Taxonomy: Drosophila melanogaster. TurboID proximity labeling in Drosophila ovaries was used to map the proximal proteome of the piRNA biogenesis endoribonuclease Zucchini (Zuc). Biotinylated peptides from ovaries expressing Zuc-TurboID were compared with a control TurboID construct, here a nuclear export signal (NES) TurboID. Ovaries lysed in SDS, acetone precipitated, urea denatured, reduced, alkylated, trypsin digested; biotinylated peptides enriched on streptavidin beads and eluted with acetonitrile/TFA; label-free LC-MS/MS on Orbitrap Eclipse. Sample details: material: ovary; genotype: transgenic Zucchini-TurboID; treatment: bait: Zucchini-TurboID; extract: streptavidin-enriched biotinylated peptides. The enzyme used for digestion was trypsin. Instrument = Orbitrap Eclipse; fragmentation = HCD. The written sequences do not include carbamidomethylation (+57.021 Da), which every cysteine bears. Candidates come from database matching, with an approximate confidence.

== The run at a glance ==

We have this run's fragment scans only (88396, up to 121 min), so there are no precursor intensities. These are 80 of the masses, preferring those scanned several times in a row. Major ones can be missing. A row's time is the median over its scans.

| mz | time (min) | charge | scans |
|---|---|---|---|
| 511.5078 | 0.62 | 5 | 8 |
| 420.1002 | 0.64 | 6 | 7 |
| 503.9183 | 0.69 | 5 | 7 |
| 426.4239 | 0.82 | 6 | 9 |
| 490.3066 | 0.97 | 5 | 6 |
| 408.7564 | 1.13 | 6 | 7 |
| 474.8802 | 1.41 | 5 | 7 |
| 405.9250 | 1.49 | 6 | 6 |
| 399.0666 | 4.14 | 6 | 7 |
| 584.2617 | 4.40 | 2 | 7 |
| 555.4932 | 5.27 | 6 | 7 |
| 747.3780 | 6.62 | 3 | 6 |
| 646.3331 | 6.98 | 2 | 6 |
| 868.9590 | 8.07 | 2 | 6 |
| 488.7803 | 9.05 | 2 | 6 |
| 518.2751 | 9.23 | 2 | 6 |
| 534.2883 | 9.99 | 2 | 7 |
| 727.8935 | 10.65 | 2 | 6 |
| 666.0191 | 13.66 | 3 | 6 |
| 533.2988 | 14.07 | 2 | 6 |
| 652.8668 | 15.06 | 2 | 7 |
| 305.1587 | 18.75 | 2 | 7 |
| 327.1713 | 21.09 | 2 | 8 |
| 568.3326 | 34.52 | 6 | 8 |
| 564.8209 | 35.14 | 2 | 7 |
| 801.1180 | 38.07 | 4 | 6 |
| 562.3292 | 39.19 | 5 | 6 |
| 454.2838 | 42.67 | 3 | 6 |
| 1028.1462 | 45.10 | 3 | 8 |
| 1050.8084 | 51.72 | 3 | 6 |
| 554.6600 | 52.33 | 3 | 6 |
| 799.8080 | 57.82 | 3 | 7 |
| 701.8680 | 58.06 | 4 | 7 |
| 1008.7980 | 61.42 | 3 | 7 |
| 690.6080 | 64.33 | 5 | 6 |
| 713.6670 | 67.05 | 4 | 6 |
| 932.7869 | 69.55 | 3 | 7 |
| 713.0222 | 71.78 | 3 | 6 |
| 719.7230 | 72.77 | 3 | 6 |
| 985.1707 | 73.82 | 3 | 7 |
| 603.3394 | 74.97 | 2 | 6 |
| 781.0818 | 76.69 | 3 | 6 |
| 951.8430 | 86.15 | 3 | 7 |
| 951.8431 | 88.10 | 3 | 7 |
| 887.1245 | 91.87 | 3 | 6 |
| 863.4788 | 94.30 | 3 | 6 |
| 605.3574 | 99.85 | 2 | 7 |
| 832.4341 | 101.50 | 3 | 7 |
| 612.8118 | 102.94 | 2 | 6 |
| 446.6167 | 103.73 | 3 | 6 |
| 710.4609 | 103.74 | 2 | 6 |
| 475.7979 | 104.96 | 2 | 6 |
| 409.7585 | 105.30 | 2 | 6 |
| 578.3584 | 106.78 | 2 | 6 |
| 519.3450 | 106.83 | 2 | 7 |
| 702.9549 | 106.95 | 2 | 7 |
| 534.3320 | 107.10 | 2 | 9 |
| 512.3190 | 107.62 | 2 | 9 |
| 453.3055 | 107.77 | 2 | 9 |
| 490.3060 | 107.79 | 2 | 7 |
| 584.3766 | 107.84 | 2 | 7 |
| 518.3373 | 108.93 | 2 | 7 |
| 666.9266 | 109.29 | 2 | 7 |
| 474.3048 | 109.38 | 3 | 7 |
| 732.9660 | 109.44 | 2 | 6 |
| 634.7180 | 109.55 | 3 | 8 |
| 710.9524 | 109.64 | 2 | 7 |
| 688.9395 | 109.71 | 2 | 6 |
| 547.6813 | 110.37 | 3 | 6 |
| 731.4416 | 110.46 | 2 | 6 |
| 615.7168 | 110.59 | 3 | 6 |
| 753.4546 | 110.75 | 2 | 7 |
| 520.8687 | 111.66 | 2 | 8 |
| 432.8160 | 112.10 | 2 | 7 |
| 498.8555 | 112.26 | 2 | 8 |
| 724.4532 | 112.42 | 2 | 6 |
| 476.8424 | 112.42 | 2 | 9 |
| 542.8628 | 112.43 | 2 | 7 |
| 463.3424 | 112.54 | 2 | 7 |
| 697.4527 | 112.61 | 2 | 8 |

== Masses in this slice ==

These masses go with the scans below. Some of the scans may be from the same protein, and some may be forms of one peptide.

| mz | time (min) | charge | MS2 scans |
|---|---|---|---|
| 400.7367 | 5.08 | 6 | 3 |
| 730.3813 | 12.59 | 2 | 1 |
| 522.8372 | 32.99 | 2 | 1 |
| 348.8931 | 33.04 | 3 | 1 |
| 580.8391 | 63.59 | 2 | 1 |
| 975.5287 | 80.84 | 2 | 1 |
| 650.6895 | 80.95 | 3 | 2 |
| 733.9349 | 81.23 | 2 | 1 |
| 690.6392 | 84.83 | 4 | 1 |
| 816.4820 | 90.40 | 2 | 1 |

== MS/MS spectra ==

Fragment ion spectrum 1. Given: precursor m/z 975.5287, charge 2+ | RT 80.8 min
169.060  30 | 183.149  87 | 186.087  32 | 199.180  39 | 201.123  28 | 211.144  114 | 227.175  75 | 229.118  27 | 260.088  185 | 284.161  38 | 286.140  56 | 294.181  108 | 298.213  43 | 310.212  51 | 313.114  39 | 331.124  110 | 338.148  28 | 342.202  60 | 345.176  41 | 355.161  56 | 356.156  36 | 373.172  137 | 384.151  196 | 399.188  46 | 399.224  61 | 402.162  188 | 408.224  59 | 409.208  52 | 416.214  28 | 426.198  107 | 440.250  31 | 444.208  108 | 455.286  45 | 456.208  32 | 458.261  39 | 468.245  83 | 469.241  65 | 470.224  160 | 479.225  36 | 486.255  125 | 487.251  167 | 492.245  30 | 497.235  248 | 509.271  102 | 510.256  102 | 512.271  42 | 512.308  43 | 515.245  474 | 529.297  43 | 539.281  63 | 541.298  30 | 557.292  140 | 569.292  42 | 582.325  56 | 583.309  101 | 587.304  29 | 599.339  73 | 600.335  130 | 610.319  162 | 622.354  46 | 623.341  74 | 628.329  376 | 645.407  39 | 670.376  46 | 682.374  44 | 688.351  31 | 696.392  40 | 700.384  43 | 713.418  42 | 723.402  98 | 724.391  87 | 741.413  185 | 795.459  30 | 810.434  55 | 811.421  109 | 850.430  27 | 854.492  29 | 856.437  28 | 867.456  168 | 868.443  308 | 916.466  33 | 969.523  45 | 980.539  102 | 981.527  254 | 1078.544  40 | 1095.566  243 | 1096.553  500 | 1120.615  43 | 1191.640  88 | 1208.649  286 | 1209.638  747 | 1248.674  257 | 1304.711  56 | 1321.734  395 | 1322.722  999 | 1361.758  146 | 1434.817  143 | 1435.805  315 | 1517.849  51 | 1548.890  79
Candidate peptides: {"AASGDLIIIDLGSTLTNFK via the M+1 peak": "90%"}
Source protein: Vitellogenin-3 (Yp3, P06607)
Peak identities: 260.088 SGD internal; 286.140 GDL internal; 294.181 y2; 331.124 ASGD internal; 342.202 DLI internal; 373.172 SGDL internal; 384.151 b5-H2O; 399.224 GDLI internal; 402.162 b5; 408.224 y3; 455.286 DLII internal; 487.251 a6; 492.245 y4-NH3; 497.235 b6-H2O; 509.271 y4; 515.245 b6; 539.281 y10-H2O 2+; 600.335 a7; 610.319 b7-H2O; 622.354 y5; 628.329 b7; 713.418 a8; 723.402 y6; 741.413 b8; 810.434 y7; 850.430 y8-NH3; 854.492 b9; 867.456 y8; 969.523 b10; 980.539 y9; 1078.544 y10-NH3; 1095.566 y10; 1208.649 y11; 1304.711 y12-NH3; 1321.734 y12; 1434.817 y13

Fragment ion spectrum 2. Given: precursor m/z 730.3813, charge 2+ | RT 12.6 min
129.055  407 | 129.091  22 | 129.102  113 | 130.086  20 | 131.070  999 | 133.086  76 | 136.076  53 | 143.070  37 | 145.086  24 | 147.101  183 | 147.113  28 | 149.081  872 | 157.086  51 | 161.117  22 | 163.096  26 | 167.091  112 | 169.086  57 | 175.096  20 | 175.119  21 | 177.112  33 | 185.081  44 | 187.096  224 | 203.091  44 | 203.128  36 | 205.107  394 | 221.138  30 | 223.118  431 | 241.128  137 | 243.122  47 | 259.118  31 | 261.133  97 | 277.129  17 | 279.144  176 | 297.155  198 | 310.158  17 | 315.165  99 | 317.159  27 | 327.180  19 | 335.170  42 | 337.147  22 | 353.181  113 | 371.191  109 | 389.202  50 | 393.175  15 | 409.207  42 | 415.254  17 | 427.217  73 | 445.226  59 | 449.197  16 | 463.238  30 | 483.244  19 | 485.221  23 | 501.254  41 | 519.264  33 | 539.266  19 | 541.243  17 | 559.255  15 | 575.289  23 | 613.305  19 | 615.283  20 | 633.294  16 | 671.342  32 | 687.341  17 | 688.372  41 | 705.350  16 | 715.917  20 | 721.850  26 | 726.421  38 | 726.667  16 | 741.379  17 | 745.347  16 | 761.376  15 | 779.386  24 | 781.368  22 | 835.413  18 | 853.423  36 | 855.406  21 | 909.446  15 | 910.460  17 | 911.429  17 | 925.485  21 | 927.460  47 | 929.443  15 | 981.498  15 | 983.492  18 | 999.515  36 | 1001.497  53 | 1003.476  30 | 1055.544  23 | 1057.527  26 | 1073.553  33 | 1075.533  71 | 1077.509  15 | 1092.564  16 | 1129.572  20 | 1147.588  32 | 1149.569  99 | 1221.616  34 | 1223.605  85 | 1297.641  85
Candidate peptides: unassigned

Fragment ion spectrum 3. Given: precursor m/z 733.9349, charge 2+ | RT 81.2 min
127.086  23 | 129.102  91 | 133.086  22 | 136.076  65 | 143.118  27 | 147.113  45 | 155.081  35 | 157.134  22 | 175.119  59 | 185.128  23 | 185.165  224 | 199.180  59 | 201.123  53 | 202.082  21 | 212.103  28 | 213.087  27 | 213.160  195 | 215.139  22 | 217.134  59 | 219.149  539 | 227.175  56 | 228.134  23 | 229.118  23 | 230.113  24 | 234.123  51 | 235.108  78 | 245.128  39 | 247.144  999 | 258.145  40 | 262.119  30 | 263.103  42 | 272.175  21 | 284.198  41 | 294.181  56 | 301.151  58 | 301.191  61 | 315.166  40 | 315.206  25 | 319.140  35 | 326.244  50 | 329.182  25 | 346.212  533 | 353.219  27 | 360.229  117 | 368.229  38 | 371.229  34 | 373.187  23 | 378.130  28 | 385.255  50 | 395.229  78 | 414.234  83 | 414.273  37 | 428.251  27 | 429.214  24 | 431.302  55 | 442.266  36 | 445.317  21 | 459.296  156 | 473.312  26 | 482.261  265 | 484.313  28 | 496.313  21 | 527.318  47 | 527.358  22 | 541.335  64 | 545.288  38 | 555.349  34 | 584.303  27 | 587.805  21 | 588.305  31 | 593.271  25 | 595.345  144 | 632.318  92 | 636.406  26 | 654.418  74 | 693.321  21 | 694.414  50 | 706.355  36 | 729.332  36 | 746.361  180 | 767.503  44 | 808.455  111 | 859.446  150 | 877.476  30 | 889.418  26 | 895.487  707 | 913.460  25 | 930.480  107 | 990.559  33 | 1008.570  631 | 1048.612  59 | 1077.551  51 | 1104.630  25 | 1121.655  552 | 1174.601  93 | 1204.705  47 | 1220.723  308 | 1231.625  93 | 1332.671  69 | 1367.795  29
Candidate peptides: {"VFVLISNVLSTFK": "99%"}
Source protein: CAAX prenyl protease (ste24a, Q7K172)
Peak identities: 129.102 y1-H2O; 147.113 y1; 185.165 VL-CO internal; 199.180 LI-CO internal; 201.123 IS internal; 202.082 SN internal; 213.160 VL internal; 219.149 a2; 227.175 LI internal; 247.144 b2; 294.181 y2; 301.151 SNV internal; 315.166 ISN internal; 326.244 VLI internal; 346.212 b3; 360.229 FVL internal; 395.229 y3; 414.234 ISNV internal; 428.251 LISN internal; 431.302 a4; 459.296 b4; 473.312 FVLI internal; 482.261 y4; 595.345 y5; 694.414 y6; 808.455 y7; 877.476 y8-H2O; 895.487 y8; 990.559 y9-H2O; 1008.570 y9; 1104.630 y10-NH3; 1121.655 y10; 1220.723 y11; 1367.795 y12

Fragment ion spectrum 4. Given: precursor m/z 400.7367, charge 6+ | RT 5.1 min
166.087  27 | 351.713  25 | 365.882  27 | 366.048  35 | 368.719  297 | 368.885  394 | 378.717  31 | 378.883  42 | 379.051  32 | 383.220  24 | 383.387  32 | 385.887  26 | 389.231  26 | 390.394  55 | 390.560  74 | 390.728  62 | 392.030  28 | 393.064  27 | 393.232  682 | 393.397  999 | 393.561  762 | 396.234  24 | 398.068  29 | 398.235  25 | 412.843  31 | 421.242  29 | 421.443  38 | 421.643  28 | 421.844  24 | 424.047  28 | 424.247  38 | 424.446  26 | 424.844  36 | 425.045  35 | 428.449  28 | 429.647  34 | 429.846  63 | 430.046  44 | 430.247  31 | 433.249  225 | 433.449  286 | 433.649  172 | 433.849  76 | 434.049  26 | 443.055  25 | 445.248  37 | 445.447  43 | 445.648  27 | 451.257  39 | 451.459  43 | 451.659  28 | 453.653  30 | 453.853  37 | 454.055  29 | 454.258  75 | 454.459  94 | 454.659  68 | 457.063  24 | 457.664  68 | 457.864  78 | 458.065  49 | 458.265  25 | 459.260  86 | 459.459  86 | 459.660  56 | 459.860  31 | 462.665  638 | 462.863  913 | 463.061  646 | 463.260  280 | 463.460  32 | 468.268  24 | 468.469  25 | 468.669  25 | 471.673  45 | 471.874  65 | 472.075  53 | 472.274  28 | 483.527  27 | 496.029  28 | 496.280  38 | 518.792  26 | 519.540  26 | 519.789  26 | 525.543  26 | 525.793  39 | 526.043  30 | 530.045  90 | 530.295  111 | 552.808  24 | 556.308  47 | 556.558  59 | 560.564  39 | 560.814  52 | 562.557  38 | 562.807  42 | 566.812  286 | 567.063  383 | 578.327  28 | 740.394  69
Candidate peptides: none found

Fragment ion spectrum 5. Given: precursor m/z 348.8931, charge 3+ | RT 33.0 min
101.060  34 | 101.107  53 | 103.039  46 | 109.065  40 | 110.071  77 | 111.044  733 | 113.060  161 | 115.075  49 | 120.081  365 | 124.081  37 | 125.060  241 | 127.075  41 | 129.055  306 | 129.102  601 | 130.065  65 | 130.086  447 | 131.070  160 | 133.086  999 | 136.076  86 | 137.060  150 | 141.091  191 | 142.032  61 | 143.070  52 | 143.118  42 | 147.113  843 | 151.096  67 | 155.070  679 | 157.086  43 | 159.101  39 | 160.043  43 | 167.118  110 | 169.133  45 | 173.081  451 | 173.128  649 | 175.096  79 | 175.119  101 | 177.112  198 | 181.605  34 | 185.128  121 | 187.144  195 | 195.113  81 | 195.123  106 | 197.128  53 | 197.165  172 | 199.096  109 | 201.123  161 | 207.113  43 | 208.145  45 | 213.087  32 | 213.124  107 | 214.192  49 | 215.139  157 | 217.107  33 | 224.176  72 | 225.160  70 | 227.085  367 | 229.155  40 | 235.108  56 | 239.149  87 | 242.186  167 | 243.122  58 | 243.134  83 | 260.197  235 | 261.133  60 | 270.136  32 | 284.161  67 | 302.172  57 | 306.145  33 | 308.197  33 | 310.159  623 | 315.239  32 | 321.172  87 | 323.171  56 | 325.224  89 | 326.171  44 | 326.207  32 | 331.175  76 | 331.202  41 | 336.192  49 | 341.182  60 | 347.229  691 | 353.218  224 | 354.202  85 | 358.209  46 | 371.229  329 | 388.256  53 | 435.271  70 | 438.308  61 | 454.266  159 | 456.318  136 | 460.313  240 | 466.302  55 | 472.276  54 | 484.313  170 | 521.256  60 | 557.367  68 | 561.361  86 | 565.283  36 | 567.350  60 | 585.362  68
Candidate peptides: {"KLEITISIK": "99%"}
Source protein: PTB domain-containing adapter protein ced-6 (ced-6, Q7JUY7)
Peak identities: 101.107 a1; 129.102 y1-H2O; 130.086 y1-NH3; 147.113 y1; 177.112 b3-H2O 2+; 214.192 a2; 224.176 b2-H2O; 225.160 b2-NH3; 242.186 b2; 260.197 y2; 284.161 TIS-H2O internal; 302.172 TIS internal; 347.229 y3; 353.218 b3-H2O; 354.202 b3-NH3; 371.229 b3; 456.318 a4; 460.313 y4; 466.302 b4-H2O; 484.313 b4; 557.367 a5; 561.361 y5; 567.350 b5-H2O; 585.362 b5

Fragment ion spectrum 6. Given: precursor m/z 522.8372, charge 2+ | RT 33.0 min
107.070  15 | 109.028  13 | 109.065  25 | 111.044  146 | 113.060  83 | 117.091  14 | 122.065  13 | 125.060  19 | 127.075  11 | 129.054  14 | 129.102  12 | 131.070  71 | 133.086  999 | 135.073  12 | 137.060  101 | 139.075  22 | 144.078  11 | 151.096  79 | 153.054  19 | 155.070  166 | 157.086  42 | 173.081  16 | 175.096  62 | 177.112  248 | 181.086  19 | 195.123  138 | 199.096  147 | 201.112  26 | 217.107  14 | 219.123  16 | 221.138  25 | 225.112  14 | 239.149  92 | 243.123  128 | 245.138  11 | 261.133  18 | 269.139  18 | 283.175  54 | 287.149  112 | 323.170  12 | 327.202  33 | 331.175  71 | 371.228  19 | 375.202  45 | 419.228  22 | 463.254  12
Candidate peptides: {"KLEITISIK": "60%"}
Source protein: PTB domain-containing adapter protein ced-6 (ced-6, Q7JUY7), if the peptide is right
Peak identities: 129.102 y1-H2O; 371.228 b3

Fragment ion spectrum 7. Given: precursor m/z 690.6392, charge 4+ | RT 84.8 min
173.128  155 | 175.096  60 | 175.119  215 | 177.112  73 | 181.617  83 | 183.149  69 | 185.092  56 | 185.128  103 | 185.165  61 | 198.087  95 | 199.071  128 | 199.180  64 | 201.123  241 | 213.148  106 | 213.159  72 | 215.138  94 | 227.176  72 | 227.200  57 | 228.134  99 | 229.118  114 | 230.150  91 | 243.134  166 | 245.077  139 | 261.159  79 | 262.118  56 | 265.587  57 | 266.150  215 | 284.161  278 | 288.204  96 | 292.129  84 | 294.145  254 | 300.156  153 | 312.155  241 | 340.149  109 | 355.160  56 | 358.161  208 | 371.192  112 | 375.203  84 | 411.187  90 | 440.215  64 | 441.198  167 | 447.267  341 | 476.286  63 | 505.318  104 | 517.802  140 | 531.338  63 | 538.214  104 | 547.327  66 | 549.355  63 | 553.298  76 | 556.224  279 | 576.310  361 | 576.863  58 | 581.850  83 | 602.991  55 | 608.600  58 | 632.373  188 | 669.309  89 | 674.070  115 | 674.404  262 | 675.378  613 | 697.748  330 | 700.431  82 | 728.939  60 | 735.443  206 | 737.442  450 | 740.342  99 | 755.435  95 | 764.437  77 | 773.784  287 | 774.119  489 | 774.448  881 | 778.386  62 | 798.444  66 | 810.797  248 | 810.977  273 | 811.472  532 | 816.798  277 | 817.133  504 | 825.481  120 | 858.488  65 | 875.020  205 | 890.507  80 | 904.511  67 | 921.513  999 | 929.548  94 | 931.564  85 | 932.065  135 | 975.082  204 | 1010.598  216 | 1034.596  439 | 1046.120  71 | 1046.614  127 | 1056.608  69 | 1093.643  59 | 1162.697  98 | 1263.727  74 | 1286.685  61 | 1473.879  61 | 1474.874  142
Candidate peptides: {"[Gln->pyro-Glu]-QSIEDLAASLKFPLTKLFVVEGSKR": "99%"}
Source protein: CAAX prenyl protease (ste24a, Q7K172)
Peak identities: 173.128 SI-CO internal; 175.119 y1; 185.128 LA internal; 199.071 b2; 201.123 SI internal; 215.138 LT internal; 229.118 DL internal; 230.150 TK internal; 243.134 IE internal; 245.077 ED internal; 261.159 LF internal; 284.161 a3; 294.145 b3-H2O; 300.156 DLA internal; 312.155 b3; 340.149 IED-H2O internal; 358.161 IED internal; 371.192 DLAA internal; 441.198 b4; 447.267 y4; 476.286 SLKF internal; 517.802 y9 2+; 538.214 b5-H2O; 556.224 b5; 576.310 y5; 581.850 y10 2+; 632.373 y11 2+; 669.309 b6; 674.070 y18 3+; 674.404 y18 3+ isotope; 675.378 y6; 697.748 y19 3+; 735.443 y20 3+; 737.442 y13 2+; 740.342 b7; 773.784 y21 3+; 774.119 y21 3+ isotope; 774.448 y7; 810.977 y14 2+; 811.472 y14 2+ isotope; 816.798 y22 3+; 817.133 y22 3+ isotope; 875.020 y15 2+; 921.513 y8; 931.564 y16 2+; 932.065 y16 2+ isotope; 975.082 y17 2+; 1010.598 y18 2+; 1034.596 y9; 1046.120 y19 2+; 1046.614 y19 2+ isotope; 1162.697 y10; 1473.879 y13

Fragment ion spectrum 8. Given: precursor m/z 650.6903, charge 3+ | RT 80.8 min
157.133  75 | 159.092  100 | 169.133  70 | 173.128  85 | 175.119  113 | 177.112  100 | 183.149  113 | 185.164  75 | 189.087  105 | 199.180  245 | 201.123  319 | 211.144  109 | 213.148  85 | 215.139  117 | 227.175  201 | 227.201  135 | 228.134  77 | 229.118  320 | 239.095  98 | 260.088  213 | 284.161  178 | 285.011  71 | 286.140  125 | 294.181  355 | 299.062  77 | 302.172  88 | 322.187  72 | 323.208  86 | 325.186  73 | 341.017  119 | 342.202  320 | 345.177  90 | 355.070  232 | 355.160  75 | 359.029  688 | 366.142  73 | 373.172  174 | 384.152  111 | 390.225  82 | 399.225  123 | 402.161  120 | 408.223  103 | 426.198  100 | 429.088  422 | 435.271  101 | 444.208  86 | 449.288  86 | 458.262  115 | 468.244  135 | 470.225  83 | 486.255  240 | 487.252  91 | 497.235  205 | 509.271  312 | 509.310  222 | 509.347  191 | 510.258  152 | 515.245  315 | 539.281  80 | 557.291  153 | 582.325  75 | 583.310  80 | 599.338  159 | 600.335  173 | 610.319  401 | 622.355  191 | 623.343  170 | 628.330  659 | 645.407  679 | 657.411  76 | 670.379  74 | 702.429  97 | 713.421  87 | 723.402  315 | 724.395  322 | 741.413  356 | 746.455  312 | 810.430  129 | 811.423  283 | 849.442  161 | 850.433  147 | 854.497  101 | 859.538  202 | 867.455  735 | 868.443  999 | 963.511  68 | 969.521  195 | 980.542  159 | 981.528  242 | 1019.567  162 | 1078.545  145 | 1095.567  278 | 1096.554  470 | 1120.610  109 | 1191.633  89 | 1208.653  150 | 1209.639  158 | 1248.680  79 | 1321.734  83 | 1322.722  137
Candidate peptides: {"TSLMGVIGATCLTPLIFR": "90%"}
Source protein: RE13429p (CG10634, Q8IGW2)
Peak identities: 175.119 y1; 189.087 b2; 284.161 b3-H2O; 302.172 b3; 322.187 y2; 323.208 y5 2+; 435.271 y3; 645.407 y5; 746.455 y6; 859.538 y7; 1019.567 y8; 1120.610 y9; 1248.680 y11
Probably co-isolated: AASGDLIIIDLGSTLTNFK, charge 3, m/z 650.36; its peaks: 294.181 y2; 402.161 b5; 408.223 y3; 509.271 y4; 515.245 b6; 622.355 y5; 628.330 b7; 723.402 y6; 741.413 b8; 810.430 y7; 854.497 b9; 867.455 y8; 969.521 b10; 980.542 y9; 1095.567 y10; 1208.653 y11; 1321.734 y12

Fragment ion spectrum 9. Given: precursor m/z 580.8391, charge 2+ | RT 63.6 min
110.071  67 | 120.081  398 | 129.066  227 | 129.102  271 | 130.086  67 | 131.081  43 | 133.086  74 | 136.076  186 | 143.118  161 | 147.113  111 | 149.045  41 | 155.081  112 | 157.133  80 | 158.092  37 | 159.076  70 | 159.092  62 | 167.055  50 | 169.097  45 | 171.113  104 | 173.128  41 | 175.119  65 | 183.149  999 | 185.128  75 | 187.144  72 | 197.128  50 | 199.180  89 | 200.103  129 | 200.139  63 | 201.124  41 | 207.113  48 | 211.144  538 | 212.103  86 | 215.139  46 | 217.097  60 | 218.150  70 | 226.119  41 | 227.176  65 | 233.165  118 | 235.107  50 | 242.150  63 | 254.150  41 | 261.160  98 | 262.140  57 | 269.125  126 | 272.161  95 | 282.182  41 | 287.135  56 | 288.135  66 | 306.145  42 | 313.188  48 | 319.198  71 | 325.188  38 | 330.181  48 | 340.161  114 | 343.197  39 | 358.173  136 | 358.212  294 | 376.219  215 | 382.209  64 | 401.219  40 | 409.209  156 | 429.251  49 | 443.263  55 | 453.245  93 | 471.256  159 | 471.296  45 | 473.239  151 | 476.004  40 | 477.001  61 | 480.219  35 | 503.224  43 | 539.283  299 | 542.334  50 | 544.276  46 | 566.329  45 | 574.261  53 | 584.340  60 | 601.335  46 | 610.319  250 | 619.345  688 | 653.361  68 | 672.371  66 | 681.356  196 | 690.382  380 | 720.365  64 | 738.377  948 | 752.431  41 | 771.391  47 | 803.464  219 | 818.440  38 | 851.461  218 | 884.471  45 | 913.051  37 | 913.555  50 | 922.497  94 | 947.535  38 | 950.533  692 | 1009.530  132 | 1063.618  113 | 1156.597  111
Candidate peptides: {"PIFIAPLFDK": "99%"}
Source protein: CAAX prenyl protease (ste24a, Q7K172)
Peak identities: 120.081 immonium F; 129.102 y1-H2O; 130.086 y1-NH3; 147.113 y1; 183.149 a2; 211.144 b2; 262.140 y2; 282.182 IAP internal; 358.212 b3; 409.209 y3; 429.251 FIAP internal; 471.296 b4; 473.239 PLFD internal; 542.334 b5; 601.335 y5-H2O; 619.345 y5; 672.371 y6-H2O; 690.382 y6; 803.464 y7; 950.533 y8; 1063.618 y9

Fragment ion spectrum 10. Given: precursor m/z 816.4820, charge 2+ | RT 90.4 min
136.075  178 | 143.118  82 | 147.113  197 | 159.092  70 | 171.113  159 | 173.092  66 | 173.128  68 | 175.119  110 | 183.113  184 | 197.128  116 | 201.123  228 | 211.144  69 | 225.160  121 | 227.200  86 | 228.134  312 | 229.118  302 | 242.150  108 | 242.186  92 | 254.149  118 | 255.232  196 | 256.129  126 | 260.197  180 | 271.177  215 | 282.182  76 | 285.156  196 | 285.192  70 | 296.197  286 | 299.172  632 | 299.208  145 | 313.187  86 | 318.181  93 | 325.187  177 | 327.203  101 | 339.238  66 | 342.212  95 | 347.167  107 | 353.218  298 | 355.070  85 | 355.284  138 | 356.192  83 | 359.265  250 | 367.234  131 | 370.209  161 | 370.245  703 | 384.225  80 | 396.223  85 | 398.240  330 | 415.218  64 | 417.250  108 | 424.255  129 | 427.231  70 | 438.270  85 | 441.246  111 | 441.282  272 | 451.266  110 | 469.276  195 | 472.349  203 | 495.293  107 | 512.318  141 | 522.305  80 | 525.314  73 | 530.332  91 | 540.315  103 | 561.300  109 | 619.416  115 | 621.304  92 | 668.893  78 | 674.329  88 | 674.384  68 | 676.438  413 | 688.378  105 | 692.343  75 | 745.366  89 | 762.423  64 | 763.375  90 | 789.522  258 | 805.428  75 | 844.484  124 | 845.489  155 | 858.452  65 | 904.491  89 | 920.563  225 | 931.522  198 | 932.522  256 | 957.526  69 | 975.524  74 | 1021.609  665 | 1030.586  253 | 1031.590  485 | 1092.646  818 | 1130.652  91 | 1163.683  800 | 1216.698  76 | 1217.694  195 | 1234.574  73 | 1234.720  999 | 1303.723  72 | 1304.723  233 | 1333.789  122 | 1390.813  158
Candidate peptides: {"AGLGVAAATMLGFIVLK": "99%"}
Source protein: Mitochondrial Rho GTPase (Miro, Q8IMX7)
Peak identities: 143.118 GL-CO internal; 147.113 y1; 171.113 GL internal; 173.092 AT internal; 228.134 GLG internal; 242.150 b3; 242.186 y2-H2O; 260.197 y2; 271.177 a4; 299.172 b4; 313.187 VAAA internal; 318.181 LGF internal; 327.203 GLGV internal; 359.265 y3; 370.245 a5; 398.240 b5; 417.250 GFIV internal; 441.282 a6; 451.266 b6-H2O; 469.276 b6; 472.349 y4; 512.318 a7; 522.305 b7-H2O; 540.315 b7; 619.416 y5; 676.438 y6; 789.522 y7; 920.563 y8; 1021.609 y9; 1092.646 y10; 1163.683 y11; 1217.694 y12-NH3; 1234.720 y12; 1333.789 y13; 1390.813 y14
Probably co-isolated: DLVSSVVSGLLTIGDR, charge 2, m/z 815.96; its peaks: 175.119 y1; 229.118 b2; 347.167 y3; 415.218 b4; 561.300 y5; 674.384 y6; 844.484 y8; 931.522 y9; 957.526 b10; 1030.586 y10; 1303.723 y13

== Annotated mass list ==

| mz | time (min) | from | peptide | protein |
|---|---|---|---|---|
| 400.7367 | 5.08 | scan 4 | unknown | - |
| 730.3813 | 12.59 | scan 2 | unknown | - |
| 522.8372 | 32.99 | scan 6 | KLEITISIK (uncertain) | ced-6, if the peptide is right |
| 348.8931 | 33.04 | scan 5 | KLEITISIK | ced-6 |
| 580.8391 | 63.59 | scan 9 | PIFIAPLFDK | ste24a |
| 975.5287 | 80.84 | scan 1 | AASGDLIIIDLGSTLTNFK via the M+1 peak | Yp3 |
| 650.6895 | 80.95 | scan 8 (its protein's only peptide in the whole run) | TSLMGVIGATCLTPLIFR | RE13429p (Q8IGW2) (rests on one peptide) |
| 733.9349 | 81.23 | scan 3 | VFVLISNVLSTFK | ste24a |
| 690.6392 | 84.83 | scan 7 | [Gln->pyro-Glu]-QSIEDLAASLKFPLTKLFVVEGSKR | ste24a |
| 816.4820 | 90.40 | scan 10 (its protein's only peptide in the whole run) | AGLGVAAATMLGFIVLK | Miro (rests on one peptide) |

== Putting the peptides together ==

- Scans 3, 7 and 9: 3 peptides of CAAX prenyl protease (ste24a, Q7K172). These scans cover residues 116-128, 207-216 and 227-251 of its 451 residues.